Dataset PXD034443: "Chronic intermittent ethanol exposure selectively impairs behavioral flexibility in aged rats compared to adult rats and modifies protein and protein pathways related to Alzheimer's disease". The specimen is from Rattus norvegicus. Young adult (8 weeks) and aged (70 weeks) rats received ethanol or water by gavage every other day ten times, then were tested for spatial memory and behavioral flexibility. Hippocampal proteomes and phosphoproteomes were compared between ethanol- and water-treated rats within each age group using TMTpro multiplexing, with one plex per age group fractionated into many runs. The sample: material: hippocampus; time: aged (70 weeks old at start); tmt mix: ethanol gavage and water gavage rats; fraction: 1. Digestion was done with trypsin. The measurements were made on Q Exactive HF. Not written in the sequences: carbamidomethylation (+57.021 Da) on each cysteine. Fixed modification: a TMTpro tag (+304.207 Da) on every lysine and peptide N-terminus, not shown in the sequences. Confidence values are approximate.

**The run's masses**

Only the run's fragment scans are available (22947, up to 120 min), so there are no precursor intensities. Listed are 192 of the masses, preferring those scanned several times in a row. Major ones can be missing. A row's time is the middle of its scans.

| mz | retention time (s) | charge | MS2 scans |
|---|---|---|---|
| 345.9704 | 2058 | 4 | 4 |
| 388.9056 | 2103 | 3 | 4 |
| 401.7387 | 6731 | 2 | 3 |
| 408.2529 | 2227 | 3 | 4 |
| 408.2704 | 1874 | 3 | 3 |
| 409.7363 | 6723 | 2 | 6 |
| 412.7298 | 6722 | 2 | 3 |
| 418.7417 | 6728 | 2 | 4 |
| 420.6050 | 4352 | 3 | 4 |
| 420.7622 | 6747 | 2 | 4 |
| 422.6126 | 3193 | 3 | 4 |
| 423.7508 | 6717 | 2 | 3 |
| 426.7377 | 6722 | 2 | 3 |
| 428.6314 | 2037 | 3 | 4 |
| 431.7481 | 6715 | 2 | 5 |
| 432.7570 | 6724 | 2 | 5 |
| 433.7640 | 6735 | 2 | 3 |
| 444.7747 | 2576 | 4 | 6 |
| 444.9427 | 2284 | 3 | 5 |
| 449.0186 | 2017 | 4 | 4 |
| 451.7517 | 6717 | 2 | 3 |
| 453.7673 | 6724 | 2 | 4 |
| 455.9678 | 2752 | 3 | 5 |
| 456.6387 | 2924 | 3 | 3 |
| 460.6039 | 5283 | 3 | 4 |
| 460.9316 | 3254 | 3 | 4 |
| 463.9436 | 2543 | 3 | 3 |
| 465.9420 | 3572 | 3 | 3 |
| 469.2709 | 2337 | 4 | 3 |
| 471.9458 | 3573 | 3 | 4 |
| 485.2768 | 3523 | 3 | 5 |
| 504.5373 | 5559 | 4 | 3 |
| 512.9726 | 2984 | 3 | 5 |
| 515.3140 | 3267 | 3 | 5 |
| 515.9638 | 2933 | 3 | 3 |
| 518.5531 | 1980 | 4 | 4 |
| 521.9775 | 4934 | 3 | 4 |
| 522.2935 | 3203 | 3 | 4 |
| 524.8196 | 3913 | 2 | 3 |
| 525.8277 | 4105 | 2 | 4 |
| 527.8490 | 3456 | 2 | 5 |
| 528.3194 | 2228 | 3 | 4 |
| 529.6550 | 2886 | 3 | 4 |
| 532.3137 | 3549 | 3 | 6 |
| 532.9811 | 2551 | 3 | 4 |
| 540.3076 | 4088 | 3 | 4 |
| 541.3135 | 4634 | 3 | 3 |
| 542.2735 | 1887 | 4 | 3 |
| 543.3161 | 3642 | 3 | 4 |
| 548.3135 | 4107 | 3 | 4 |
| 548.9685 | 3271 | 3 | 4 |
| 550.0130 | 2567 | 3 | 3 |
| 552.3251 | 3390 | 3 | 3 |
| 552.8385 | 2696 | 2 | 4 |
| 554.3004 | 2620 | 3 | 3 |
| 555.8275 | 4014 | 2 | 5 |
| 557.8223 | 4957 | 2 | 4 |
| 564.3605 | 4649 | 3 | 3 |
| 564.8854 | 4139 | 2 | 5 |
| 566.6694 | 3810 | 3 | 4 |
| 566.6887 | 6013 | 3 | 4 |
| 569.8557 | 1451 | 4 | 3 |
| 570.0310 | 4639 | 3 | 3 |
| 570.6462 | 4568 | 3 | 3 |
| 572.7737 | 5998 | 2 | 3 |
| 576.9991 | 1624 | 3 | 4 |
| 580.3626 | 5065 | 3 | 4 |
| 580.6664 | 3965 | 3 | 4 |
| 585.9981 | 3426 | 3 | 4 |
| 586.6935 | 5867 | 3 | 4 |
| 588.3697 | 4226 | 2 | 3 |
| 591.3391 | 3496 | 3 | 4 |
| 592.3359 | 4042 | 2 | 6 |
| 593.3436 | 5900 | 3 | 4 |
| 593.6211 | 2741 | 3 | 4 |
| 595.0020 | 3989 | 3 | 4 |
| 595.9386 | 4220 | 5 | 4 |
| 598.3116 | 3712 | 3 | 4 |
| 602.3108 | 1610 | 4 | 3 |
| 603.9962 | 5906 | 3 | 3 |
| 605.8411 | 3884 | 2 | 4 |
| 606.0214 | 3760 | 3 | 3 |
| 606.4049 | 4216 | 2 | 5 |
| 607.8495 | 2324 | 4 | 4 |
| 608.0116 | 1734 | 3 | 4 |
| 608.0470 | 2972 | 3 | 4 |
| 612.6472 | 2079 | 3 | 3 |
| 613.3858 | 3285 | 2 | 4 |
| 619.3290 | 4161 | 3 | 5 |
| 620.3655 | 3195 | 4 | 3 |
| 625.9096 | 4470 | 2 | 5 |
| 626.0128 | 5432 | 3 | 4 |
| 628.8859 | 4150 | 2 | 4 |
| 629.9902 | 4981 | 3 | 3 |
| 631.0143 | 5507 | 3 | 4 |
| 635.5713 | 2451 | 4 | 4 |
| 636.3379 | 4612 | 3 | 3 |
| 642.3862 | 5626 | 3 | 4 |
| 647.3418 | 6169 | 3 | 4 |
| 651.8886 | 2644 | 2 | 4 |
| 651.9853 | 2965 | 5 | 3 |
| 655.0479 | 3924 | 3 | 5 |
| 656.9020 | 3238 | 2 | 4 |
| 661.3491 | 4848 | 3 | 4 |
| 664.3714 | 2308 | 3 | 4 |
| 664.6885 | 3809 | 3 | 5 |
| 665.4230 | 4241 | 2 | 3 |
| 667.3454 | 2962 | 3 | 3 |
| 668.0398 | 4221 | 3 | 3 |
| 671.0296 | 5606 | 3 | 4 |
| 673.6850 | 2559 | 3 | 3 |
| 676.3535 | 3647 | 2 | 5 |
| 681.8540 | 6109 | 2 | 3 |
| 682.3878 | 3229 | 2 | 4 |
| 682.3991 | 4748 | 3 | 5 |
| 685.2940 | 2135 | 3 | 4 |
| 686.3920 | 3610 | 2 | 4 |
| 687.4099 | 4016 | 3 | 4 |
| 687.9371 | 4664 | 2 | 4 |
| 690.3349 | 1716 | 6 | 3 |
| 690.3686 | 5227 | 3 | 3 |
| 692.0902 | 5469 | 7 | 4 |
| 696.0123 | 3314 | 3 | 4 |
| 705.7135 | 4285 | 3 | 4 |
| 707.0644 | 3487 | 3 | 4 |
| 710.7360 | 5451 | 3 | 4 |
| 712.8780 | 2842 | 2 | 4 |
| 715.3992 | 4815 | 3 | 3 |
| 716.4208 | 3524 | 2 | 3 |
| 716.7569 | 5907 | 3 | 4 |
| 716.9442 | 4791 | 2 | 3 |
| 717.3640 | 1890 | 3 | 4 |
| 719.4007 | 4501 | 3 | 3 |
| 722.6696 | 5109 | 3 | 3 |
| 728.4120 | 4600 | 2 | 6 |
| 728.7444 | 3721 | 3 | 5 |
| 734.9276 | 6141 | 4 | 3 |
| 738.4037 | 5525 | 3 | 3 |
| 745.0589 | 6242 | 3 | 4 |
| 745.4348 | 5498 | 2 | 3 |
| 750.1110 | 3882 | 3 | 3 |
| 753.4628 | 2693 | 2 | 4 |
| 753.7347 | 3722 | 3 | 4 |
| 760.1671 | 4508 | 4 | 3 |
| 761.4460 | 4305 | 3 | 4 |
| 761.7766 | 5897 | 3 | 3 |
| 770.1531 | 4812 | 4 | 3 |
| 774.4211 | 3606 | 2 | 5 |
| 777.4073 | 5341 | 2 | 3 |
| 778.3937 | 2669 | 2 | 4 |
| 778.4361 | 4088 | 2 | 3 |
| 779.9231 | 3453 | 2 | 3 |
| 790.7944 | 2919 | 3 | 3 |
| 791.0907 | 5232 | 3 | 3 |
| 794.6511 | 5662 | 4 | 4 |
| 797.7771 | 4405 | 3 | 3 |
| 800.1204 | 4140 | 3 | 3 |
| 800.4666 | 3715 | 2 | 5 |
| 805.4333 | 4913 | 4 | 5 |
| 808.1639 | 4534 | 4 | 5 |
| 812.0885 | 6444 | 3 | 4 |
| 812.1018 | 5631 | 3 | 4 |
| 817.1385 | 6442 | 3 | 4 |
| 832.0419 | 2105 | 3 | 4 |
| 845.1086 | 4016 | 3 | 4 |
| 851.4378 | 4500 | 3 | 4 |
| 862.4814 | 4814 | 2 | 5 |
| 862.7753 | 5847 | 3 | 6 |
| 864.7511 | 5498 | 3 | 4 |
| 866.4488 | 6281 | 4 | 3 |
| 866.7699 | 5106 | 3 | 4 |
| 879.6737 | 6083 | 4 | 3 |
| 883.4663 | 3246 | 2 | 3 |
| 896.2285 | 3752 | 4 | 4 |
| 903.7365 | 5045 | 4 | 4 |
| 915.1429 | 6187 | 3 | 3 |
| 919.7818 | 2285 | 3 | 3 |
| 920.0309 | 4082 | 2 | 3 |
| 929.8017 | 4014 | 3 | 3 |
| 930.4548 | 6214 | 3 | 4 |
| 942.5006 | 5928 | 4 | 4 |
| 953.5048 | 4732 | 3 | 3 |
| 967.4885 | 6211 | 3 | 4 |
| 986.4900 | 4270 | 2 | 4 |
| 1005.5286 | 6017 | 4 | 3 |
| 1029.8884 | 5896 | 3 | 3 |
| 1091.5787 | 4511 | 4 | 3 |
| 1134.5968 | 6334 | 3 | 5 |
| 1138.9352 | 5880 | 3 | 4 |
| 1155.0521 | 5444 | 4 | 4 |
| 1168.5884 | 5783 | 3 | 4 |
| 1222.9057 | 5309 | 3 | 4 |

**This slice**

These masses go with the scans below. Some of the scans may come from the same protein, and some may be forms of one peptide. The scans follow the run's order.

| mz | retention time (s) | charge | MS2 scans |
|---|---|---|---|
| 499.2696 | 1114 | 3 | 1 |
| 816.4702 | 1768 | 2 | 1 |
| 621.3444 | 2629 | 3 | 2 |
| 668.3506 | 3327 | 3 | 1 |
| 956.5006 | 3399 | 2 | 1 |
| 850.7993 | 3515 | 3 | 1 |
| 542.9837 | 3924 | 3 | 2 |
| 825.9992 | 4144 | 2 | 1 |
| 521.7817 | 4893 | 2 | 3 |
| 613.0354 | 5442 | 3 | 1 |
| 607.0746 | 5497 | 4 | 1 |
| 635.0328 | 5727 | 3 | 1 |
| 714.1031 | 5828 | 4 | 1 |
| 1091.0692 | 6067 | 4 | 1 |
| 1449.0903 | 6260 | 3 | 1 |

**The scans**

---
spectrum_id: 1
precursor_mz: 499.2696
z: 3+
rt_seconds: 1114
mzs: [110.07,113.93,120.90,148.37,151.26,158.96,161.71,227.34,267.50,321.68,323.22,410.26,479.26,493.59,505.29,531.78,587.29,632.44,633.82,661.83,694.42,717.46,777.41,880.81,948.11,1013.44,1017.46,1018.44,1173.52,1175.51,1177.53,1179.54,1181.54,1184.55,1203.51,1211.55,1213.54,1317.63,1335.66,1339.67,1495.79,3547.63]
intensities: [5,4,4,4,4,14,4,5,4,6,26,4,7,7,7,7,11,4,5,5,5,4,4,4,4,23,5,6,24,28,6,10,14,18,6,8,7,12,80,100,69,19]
Interpretation: no confident match

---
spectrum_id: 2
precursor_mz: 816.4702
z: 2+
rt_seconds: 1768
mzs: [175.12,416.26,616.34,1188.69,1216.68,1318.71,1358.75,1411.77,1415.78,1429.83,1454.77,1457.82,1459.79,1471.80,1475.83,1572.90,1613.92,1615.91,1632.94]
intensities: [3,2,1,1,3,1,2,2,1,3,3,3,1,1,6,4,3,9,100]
Interpretation: KQEAEAAVR with a sodium ion in place of a proton (+21.982 Da); the site is not settled (prob. 40%)
Marked peaks:
y1 175.12
y4 416.26
y6 616.34
b5 1216.68
b7 1358.75
b8 1457.82
a5 1188.69
a8 1429.83

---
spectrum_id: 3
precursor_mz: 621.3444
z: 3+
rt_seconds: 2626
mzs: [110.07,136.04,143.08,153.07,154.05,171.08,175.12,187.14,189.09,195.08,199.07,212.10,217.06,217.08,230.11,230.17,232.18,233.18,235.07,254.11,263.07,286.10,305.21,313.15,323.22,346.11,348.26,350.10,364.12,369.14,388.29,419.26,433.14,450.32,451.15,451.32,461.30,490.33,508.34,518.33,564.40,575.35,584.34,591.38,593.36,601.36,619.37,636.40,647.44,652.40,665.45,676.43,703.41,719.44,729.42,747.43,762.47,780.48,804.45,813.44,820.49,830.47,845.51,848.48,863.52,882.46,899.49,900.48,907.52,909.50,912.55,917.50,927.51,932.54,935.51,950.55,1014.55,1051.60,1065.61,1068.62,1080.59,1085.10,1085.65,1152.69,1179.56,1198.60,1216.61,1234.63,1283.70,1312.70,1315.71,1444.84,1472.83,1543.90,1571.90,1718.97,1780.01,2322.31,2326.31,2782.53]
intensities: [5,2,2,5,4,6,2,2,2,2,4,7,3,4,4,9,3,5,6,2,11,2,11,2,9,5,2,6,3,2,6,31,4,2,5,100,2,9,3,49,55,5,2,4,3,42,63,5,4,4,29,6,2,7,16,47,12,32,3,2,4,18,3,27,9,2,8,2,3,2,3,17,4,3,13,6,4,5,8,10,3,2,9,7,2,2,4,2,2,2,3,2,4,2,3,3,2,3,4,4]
Interpretation: NVTQTSM(+15.99)DTLK (prob. 99%)
Marked peaks:
y1 451.32
y2 564.40
y3 665.45
y4 780.48
y5 927.51
y6 1014.55
b1 419.26
b2 518.33
b3 619.37
b4 747.43
b5 848.48
b6 935.51
y3-H2O 647.44
y4-H2O 762.47
y5-CH4SO 863.52
y5-H2O 909.50
y6-CH4SO 950.55
y7-CH4SO 1051.60
b3-H2O 601.36
b4-H2O 729.42
b5-H2O 830.47
b6-H2O 917.50
b8-H2O 1179.56
b9-CH4SO 1234.63
a2 490.33
a3 591.38
a4 719.44
a5 820.49
a6 907.52
internal TS-H2O 171.08
internal TS 189.09
internal DT-H2O 199.07
internal TQ-H2O 212.10
internal SM(+15.99)-H2O 217.06
internal DT 217.08
internal TQ 230.11
internal SM(+15.99) 235.07
internal M(+15.99)D 263.07
internal M(+15.99)DT-H2O 346.11
internal SM(+15.99)D 350.10
internal M(+15.99)DT 364.12
internal TSM(+15.99)D 451.15
cleaved tag 305.21

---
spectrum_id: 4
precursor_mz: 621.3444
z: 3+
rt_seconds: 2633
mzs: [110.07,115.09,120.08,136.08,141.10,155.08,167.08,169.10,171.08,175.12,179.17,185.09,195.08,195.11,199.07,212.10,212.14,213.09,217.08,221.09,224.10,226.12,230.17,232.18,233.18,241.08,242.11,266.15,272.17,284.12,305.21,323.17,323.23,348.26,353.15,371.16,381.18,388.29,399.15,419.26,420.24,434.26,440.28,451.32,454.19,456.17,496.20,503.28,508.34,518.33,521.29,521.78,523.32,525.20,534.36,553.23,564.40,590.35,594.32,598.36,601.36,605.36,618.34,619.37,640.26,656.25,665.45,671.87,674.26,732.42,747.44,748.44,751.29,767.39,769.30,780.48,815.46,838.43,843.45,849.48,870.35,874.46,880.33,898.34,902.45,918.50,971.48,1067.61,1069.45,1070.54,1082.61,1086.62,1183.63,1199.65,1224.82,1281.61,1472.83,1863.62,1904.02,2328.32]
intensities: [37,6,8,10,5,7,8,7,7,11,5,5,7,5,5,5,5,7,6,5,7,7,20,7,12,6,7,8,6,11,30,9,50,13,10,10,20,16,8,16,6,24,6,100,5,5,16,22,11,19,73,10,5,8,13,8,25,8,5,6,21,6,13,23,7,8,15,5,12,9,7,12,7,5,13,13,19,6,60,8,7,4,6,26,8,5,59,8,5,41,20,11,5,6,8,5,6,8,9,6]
The same precursor as scan 3 and at about the same time. Recurring here: scan 3's b1, b2, b3, b4, y1, y2, y3 and y4.
Interpretation: NVTQTSM(+15.99)DTLK (prob. 99%)
Marked peaks:
y1 451.32
y2 564.40
y3 665.45
y4 780.48
b1 419.26
b2 518.33
b3 619.37
b4 747.44
b3-H2O 601.36
b9-NH3 1281.61
cleaved tag 305.21

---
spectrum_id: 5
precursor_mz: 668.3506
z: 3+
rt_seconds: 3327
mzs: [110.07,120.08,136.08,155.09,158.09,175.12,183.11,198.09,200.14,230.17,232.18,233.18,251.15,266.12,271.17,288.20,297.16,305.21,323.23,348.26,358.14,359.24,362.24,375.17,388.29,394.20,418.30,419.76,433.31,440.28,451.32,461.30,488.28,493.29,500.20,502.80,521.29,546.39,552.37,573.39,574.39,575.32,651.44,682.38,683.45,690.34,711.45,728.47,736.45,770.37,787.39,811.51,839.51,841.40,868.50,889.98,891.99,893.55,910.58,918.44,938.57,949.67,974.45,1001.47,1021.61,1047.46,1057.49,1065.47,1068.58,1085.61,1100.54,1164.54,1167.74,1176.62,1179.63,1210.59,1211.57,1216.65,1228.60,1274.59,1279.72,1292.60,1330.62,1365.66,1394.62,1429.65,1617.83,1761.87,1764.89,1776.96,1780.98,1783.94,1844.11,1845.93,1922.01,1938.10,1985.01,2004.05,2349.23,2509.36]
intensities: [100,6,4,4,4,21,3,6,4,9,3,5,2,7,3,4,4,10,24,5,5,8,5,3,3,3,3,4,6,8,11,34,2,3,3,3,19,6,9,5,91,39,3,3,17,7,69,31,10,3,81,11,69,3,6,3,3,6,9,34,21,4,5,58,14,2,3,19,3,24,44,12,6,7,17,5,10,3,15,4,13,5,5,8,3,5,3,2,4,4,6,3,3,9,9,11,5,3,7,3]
Interpretation: GVLHQVM(+15.99)MPDSEALR (prob. 99%)
Marked peaks:
y1 175.12
y2 288.20
y3 359.24
y4 488.28
y5 575.32
y6 690.34
y7 787.39
y7++ 394.20
y8 918.44
y9 1065.47
y10 1164.54
y11 1292.60
y12 1429.65
b1 362.24
b2 461.30
b3 574.39
b4 711.45
b5 839.51
b6 938.57
b7 1085.61
b8 1216.65
y1-NH3 158.09
y2-NH3 271.17
y7-NH3 770.37
y9-CH4SO 1001.47
y9-H2O 1047.46
y10-CH4SO 1100.54
y11-CH4SO 1228.60
y11-H2O 1274.59
y12-CH4SO 1365.66
b7-CH4SO 1021.61
b7-NH3 1068.58
a2 433.31
a3 546.39
a4 683.45
a5 811.51
a6 910.58
internal LH 251.15
internal HQ 266.12
internal QVM(+15.99) 375.17
internal PDSEA 500.20
Imm-H 110.07
cleaved tag 305.21

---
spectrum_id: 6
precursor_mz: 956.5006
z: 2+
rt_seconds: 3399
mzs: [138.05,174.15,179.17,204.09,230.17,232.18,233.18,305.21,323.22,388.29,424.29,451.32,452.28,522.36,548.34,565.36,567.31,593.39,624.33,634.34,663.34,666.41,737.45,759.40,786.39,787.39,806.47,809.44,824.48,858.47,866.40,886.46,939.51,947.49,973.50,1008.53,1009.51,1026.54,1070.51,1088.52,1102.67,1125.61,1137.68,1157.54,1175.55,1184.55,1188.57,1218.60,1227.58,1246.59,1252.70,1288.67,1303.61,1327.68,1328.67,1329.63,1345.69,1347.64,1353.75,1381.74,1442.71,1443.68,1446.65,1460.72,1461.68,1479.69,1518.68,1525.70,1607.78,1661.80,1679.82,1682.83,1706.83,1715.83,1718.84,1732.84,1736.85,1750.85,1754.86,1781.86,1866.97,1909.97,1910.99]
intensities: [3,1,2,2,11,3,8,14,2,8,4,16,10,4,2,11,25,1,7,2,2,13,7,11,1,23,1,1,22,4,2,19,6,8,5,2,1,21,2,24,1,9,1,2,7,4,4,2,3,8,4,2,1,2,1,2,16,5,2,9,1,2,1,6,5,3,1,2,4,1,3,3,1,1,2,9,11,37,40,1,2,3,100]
Interpretation: FDGYVSDSATNK (prob. 99%)
Marked peaks:
y1 451.32
y2 565.36
y3 666.41
y4 737.45
y5 824.48
y6 939.51
y7 1026.54
y8 1125.61
y9 1288.67
y10 1345.69
y11 1460.72
b1 452.28
b2 567.31
b3 624.33
b4 787.39
b5 886.46
b6 973.50
b7 1088.52
b8 1175.55
b9 1246.59
b10 1347.64
b11 1461.68
y2-NH3 548.34
y5-H2O 806.47
y7-H2O 1008.53
y7-NH3 1009.51
y10-H2O 1327.68
y10-NH3 1328.67
y11-H2O 1442.71
b7-H2O 1070.51
b8-H2O 1157.54
b10-H2O 1329.63
b11-H2O 1443.68
a1 424.29
a4 759.40
a5 858.47
a9 1218.60
parent-H2O++ 947.49
cleaved tag 305.21

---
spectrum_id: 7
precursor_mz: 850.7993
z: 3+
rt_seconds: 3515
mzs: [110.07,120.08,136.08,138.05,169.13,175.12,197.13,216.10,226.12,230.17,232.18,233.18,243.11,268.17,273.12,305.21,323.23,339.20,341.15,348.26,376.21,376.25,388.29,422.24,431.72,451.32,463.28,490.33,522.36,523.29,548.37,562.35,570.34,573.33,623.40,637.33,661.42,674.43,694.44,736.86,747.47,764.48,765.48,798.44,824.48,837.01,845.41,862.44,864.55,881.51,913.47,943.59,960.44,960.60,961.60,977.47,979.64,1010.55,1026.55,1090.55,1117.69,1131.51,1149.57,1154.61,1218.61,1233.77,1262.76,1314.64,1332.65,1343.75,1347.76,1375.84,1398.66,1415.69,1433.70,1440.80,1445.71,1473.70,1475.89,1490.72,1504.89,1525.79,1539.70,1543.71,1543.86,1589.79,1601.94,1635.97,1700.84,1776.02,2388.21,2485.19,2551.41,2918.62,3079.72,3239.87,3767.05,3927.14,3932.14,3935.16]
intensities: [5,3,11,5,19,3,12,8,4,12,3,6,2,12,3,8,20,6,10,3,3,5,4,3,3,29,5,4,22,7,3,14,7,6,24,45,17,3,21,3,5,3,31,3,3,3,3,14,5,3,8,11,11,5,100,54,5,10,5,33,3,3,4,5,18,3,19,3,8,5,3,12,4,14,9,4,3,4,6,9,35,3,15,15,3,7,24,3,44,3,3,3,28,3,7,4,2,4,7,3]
Interpretation: AM(+15.99)NPQDLQNTGVPVAATAK (prob. 99%)
Marked peaks:
y1 451.32
y2 522.36
y3 623.40
y4 694.44
y5 765.48
y6 864.55
y7 961.60
y9 1117.69
b1 376.25
b2 523.29
b3 637.33
b5 862.44
b6 977.47
b7 1090.55
b8 1218.61
b9 1332.65
b10 1433.70
b11 1490.72
b12 1589.79
y5-H2O 747.47
y7-H2O 943.59
b3-CH4SO 573.33
b5-CH4SO 798.44
b5-NH3 845.41
b6-CH4SO 913.47
b6-NH3 960.44
b7-CH4SO 1026.55
b8-CH4SO 1154.61
b9-H2O 1314.64
b10-H2O 1415.69
b11-NH3 1473.70
b12-CH4SO 1525.79
a1 348.26
internal VP-CO 169.13
internal VP 197.13
internal NT 216.10
internal PQ 226.12
internal QN 243.11
internal PVA 268.17
internal NTG 273.12
internal PVAA 339.20
internal PQD 341.15
cleaved tag 305.21

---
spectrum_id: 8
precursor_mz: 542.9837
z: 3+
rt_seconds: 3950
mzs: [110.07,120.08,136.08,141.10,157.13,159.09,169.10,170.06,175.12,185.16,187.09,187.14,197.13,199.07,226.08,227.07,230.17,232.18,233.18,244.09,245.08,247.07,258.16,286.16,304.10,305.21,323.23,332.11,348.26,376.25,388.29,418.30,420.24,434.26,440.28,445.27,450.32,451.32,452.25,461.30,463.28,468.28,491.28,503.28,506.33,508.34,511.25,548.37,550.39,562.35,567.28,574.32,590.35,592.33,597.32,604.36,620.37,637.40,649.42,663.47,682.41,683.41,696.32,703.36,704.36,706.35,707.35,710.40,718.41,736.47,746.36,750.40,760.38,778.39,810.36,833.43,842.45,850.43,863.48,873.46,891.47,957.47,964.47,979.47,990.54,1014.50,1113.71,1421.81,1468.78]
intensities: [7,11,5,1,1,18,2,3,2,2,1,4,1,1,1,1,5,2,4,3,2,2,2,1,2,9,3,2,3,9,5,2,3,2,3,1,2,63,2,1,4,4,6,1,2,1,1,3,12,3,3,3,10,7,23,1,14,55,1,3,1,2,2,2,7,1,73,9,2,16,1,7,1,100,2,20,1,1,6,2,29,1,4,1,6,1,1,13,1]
Interpretation: EGVQDMLVK (prob. 99%)
Marked peaks:
y1 451.32
y2 550.39
y3 663.47
b1 434.26
b2 491.28
b3 590.35
b4 718.41
b5 833.43
b6 964.47
a2 463.28
a3 562.35
cleaved tag 305.21

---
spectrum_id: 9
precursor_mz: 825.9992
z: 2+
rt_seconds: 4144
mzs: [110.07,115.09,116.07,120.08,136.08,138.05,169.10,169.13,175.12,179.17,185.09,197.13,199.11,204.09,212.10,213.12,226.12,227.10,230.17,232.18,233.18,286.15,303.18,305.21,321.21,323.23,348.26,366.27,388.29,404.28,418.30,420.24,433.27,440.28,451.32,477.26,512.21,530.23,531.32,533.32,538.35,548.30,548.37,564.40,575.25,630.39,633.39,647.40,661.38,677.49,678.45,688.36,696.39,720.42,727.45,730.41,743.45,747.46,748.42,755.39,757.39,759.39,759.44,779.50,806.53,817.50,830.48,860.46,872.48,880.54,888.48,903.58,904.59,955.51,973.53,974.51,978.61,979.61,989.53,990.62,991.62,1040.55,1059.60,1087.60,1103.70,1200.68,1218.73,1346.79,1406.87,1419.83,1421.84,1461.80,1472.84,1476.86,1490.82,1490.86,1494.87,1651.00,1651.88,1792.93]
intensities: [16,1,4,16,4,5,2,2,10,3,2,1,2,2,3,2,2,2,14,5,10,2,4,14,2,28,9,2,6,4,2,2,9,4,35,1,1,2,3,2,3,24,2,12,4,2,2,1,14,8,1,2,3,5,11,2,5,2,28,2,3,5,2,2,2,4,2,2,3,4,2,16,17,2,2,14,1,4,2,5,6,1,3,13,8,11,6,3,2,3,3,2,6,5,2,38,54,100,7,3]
Interpretation: QDLSPELLK (prob. 99%)
Marked peaks:
y1 451.32
y2 564.40
y3 677.49
y4 806.53
y5 903.58
y6 990.62
y7 1103.70
y8 1218.73
b1 433.27
b2 548.30
b3 661.38
b4 748.42
b6 974.51
b7 1087.60
b8 1200.68
b4-H2O 730.41
a3 633.39
a4 720.42
a7 1059.60
parent 1651.00
cleaved tag 305.21
y5 13C 904.59
y6 13C 991.62

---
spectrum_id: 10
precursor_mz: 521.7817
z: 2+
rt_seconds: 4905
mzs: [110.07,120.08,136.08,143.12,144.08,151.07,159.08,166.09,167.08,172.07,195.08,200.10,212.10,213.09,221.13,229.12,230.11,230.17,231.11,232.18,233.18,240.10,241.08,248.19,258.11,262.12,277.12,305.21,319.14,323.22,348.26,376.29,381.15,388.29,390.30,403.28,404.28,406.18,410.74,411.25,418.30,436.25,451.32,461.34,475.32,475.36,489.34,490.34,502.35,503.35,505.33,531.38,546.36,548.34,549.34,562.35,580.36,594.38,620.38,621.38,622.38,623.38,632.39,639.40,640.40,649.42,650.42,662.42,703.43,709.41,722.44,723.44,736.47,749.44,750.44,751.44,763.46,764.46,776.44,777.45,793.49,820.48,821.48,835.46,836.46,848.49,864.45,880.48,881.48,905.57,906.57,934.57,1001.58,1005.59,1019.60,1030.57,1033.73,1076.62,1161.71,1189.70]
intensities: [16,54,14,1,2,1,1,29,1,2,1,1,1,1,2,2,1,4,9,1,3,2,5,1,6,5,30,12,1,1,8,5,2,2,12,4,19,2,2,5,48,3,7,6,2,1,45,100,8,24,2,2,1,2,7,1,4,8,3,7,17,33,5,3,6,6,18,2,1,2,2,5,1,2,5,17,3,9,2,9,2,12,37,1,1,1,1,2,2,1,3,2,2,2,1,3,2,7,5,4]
Interpretation: not identified

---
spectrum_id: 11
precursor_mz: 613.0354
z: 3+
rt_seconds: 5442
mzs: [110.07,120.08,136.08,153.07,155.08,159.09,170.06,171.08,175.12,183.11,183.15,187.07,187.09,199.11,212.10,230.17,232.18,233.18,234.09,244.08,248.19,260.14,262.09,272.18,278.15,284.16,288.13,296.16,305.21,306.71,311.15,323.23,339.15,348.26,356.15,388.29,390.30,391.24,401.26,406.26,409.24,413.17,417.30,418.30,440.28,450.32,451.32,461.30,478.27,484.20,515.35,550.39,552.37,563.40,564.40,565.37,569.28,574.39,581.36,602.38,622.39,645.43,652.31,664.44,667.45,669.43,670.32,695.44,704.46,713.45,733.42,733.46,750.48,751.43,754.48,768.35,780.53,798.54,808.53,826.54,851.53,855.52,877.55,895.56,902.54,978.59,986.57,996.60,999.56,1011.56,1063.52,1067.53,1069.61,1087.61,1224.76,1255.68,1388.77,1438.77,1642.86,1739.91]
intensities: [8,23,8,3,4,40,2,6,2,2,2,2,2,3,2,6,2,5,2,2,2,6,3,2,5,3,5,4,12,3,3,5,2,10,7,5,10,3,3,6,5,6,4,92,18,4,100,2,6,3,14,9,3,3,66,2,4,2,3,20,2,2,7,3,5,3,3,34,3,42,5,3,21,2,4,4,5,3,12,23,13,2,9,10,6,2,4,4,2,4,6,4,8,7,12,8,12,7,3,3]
Interpretation: LPPTLCTWLK (prob. 99%)
Marked peaks:
y1 451.32
y2 564.40
y3 750.48
y4 851.53
y5 1011.56
b1 418.30
b2 515.35
b4 713.45
b5 826.54
b6 986.57
b7 1087.61
y3-NH3 733.46
b4-H2O 695.44
b5-H2O 808.53
b7-H2O 1069.61
b8-H2O 1255.68
a1 390.30
a5 798.54
internal PT 199.11
internal CT-CO 234.09
internal CT-H2O 244.08
internal TW-CO 260.14
internal CT 262.09
internal PPT-H2O 278.15
internal TW 288.13
internal PPT 296.16
internal PPTL 409.24
internal PPTLC 569.28
internal PPTLCT 670.32
Imm-W 159.09
cleaved tag 305.21

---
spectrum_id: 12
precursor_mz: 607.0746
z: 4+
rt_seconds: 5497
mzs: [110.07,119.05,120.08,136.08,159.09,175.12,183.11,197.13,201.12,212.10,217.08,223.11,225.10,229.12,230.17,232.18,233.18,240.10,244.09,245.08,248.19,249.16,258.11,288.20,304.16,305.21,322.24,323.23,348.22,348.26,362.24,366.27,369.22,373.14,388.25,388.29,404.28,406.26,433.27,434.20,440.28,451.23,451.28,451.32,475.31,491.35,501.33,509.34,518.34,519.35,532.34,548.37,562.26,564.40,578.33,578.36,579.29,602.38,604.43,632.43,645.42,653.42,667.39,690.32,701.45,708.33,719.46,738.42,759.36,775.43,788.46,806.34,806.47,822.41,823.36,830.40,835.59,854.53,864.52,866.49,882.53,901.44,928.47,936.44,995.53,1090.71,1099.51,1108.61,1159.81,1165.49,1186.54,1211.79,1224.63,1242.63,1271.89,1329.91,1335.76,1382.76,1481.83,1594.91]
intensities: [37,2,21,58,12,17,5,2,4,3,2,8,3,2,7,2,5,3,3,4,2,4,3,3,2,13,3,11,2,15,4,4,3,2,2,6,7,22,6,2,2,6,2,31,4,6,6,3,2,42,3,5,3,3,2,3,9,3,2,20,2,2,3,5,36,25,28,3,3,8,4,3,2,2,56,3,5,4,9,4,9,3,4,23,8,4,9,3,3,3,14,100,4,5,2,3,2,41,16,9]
Interpretation: QLNDLWDQIEQAHLELR (prob. 90%)
Marked peaks:
y1 175.12
y2 288.20
y5 667.39
y6 738.42
y7 866.49
y8 995.53
y9 1108.61
b1 433.27
b4 775.43
Imm-H 110.07
Imm-W 159.09
cleaved tag 305.21
Likely also present: GPFLSLAACVMPPR, charge 3, m/z 607.33; its peaks: y3 369.22, y6 759.36, b5 806.47, y7 830.40, y8 901.44

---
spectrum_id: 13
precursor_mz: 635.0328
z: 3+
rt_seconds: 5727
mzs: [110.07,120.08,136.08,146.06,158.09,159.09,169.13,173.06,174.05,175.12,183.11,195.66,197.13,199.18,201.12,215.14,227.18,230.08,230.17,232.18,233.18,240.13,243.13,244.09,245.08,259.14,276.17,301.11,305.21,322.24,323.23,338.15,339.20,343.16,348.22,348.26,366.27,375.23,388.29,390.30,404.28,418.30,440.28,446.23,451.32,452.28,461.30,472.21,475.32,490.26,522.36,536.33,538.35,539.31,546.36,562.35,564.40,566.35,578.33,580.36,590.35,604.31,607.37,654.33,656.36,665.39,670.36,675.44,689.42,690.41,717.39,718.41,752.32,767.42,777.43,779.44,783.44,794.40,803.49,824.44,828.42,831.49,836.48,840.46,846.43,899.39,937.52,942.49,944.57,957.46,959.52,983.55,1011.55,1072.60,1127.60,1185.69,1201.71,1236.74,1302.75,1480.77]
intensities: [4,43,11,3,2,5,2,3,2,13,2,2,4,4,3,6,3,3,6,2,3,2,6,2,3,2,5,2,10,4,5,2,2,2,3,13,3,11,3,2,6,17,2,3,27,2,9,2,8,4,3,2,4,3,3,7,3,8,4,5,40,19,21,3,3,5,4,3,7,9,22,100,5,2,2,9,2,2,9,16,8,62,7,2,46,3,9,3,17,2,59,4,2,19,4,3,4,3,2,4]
Interpretation: IGDQLLLEINDVTR (prob. 99%)
Marked peaks:
y1 175.12
y2 276.17
y3 375.23
y4 490.26
y5 604.31
y6 717.39
y7 846.43
y8 959.52
y9 1072.60
y10 1185.69
b1 418.30
b2 475.32
b3 590.35
b4 718.41
b5 831.49
b6 944.57
y1-NH3 158.09
y2-NH3 259.14
y7-H2O 828.42
y8-NH3 942.49
a1 390.30
a3 562.35
a4 690.41
a5 803.49
internal GD 173.06
internal VT-H2O 183.11
internal LL-CO 199.18
internal VT 201.12
internal LE-CO 215.14
internal LL 227.18
internal ND 230.08
internal LE 243.13
internal DQ 244.09
internal GDQ 301.11
internal IND 343.16
internal EIND 472.21
cleaved tag 305.21

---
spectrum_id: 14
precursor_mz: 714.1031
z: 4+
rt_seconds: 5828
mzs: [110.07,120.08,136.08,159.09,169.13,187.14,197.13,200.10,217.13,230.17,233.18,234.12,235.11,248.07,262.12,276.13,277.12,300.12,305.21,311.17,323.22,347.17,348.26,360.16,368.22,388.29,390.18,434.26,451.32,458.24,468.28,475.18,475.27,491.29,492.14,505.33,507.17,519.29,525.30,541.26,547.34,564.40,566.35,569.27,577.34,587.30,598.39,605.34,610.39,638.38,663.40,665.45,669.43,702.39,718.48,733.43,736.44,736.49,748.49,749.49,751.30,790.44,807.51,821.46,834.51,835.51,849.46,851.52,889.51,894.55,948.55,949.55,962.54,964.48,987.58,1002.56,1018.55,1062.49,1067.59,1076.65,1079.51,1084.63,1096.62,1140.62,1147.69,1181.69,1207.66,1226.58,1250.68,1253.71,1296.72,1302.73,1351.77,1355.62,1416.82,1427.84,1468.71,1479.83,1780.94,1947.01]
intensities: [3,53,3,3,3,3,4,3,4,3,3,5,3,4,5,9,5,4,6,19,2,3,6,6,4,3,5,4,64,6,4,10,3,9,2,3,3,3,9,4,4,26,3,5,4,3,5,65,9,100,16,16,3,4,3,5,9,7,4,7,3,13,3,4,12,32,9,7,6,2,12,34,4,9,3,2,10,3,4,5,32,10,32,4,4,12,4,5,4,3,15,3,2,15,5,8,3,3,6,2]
Interpretation: WNPFDDFEIASCSEDATIK (prob. 99%)
Marked peaks:
y1 451.32
y2 564.40
y3 665.45
y4 736.49
y5 851.52
y7 1067.59
b1 491.29
b2 605.34
b3 702.39
b4 849.46
b5 964.48
b6 1079.51
b7 1226.58
b8 1355.62
b9 1468.71
y4-H2O 718.48
y7-H2O++ 525.30
b6-NH3 1062.49
a2 577.34
a4 821.46
internal PFD 360.16
internal PFDD 475.18
internal CSED 492.14
internal DDFE 507.17
internal PFDDFE 751.30
Imm-F 120.08
Imm-W 159.09
cleaved tag 305.21

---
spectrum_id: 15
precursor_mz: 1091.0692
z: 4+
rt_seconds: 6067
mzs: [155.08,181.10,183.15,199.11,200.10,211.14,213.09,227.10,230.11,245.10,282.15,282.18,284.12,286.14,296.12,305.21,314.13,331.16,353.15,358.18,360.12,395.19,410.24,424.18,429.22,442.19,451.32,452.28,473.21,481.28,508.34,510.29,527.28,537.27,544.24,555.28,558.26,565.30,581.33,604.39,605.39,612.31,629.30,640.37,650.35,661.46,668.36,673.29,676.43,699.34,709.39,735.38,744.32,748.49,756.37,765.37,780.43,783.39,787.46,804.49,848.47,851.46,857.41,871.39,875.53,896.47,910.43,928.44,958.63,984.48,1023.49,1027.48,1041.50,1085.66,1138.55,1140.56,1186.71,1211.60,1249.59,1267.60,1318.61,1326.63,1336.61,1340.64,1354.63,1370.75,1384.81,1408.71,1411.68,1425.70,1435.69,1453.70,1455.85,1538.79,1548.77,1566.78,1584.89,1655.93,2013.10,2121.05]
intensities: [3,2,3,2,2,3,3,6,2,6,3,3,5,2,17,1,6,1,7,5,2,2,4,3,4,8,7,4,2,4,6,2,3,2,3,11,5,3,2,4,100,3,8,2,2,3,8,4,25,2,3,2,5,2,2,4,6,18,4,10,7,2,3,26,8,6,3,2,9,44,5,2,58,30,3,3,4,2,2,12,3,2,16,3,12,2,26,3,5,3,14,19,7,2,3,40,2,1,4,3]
Interpretation: FCSGDLGPESVLPDTQLLDPM(+15.99)LAEAPTTPLAQAPGK (prob. 99%)
Marked peaks:
y1 451.32
y2 508.34
y3 605.39
y4 676.43
y5 804.49
y6 875.53
y8 1085.66
y9 1186.71
y11 1384.81
y12 1455.85
y13 1584.89
y14 1655.93
y17 2013.10
b1 452.28
b2 612.31
b3 699.34
b4 756.37
b5 871.39
b6 984.48
b7 1041.50
b8 1138.55
b9 1267.60
b10 1354.63
b11 1453.70
b12 1566.78
b17 2121.05
y5-NH3 787.46
b7-H2O 1023.49
b9-H2O 1249.59
b10-H2O 1336.61
b11-H2O 1435.69
b12-H2O 1548.77
a10 1326.63
a11 1425.70
a12 1538.79
internal GP 155.08
internal PT-H2O 181.10
internal LP-CO 183.15
internal PT 199.11
internal AQ 200.10
internal LP 211.14
internal PD 213.09
internal PE 227.10
internal TQ 230.11
internal PM(+15.99) 245.10
internal PLA 282.18
internal GPE 284.12
internal GDL 286.14
internal PES-H2O 296.12
internal PES 314.13
internal PM(+15.99)L 358.18
internal DPM(+15.99) 360.12
internal PLAQ 410.24
internal PM(+15.99)LA 429.22
internal PDTQ 442.19
internal LDPM(+15.99) 473.21
internal PLAQA 481.28
internal PTTPL 510.29
internal PDTQL 555.28
internal PM(+15.99)LAE 558.26
internal PTTPLA 581.33
internal PM(+15.99)LAEA 629.30
internal PDTQLL 668.36
cleaved tag 305.21

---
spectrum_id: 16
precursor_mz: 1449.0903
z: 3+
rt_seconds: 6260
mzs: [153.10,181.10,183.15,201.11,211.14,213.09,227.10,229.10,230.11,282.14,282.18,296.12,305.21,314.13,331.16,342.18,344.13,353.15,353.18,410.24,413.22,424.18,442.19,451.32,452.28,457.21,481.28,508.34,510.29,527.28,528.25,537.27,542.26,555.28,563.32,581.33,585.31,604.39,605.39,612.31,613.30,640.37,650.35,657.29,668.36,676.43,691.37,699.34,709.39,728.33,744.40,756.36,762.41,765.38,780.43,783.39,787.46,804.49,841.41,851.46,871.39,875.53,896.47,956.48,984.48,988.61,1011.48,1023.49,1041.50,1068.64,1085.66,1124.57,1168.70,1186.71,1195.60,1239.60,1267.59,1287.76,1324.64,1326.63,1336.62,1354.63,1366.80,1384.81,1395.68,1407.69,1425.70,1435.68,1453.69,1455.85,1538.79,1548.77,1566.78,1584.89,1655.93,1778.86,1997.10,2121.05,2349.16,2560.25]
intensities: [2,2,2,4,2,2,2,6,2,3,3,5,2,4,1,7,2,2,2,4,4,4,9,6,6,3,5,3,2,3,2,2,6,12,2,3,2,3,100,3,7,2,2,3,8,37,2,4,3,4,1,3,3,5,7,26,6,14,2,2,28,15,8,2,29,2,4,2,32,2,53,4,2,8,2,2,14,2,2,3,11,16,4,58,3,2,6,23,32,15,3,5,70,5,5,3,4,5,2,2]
Relative to scan 15, this peptide measures about 16.00 Da lighter. The peaks in common include scan 15's y5, y6, y8, y9, y11, y12, y13 and y14. Shifted by that mass: scan 15's y17 to 1997.10.
Interpretation: FCSGDLGPESVLPDTQLLDPMLAEAPTTPLAQAPGK (prob. 99%)
Marked peaks:
y1 451.32
y2 508.34
y3 605.39
y4 676.43
y5 804.49
y6 875.53
y7 988.61
y8 1085.66
y9 1186.71
y10 1287.76
y11 1384.81
y12 1455.85
y13 1584.89
y14 1655.93
y17 1997.10
b1 452.28
b2 612.31
b3 699.34
b4 756.36
b5 871.39
b6 984.48
b7 1041.50
b9 1267.59
b10 1354.63
b11 1453.69
b12 1566.78
b14 1778.86
b17 2121.05
b19 2349.16
y5-NH3 787.46
y8-NH3 1068.64
y9-H2O 1168.70
y11-H2O 1366.80
b7-H2O 1023.49
b10-H2O 1336.62
b11-H2O 1435.68
b12-H2O 1548.77
b21-NH3 2560.25
a6 956.48
a9 1239.60
a10 1326.63
a11 1425.70
a12 1538.79
internal LP-CO 183.15
internal PM-CO 201.11
internal LP 211.14
internal PD 213.09
internal PE 227.10
internal PM 229.10
internal TQ 230.11
internal PLA 282.18
internal PES-H2O 296.12
internal PES 314.13
internal PML 342.18
internal DPM 344.13
internal PLAQ 410.24
internal PMLA 413.22
internal PDTQ 442.19
internal LDPM 457.21
internal PLAQA 481.28
internal PTTPL 510.29
internal PMLAE 542.26
internal PDTQL 555.28
internal PTTPLA 581.33
internal PMLAEA 613.30
internal PDTQLL 668.36
cleaved tag 305.21

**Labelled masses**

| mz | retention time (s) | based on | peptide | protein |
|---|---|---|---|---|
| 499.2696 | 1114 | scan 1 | unknown | - |
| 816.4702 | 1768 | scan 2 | KQEAEAAVR, carrying a sodium ion in place of a proton (+21.982 Da) at an undetermined site (only a guess) | Dnajc11, if the peptide is right |
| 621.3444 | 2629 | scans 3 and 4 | NVTQTSM(+15.99)DTLK | Rab3gap2 |
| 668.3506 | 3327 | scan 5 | GVLHQVM(+15.99)MPDSEALR | Dnajc11 |
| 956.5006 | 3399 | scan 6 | FDGYVSDSATNK | Slc27a1 |
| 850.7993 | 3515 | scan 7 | AM(+15.99)NPQDLQNTGVPVAATAK | Rab3gap2 |
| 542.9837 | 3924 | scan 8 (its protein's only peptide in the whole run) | EGVQDMLVK | Sgsm3 (rests on one peptide) |
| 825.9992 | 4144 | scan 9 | QDLSPELLK | Rab3gap2 |
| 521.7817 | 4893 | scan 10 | unknown | - |
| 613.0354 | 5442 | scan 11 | LPPTLCTWLK | Rab3gap2 |
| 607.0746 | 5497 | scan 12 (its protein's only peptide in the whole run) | QLNDLWDQIEQAHLELR | Cdc5l (rests on one peptide) |
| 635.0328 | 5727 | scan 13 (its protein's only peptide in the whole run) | IGDQLLLEINDVTR | Stoml1 (rests on one peptide) |
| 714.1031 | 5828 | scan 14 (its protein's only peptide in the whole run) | WNPFDDFEIASCSEDATIK | Coro2a (rests on one peptide) |
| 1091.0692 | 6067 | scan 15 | FCSGDLGPESVLPDTQLLDPM(+15.99)LAEAPTTPLAQAPGK | Slc27a1 |
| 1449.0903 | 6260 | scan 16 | FCSGDLGPESVLPDTQLLDPMLAEAPTTPLAQAPGK | Slc27a1 |

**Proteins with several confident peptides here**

- Scans 3, 4, 7, 9 and 11: 4 peptides of Rab3 GTPase-activating protein non-catalytic subunit (Rab3gap2, Q5U1Z0). These scans cover residues 609-619, 947-955 and 1326-1354 of its 1386 residues.
- Scans 6, 15 and 16: 2 peptides of Long-chain fatty acid transport protein 1 (Slc27a1, P97849). These scans cover residues 203-238 and 463-474 of its 646 residues.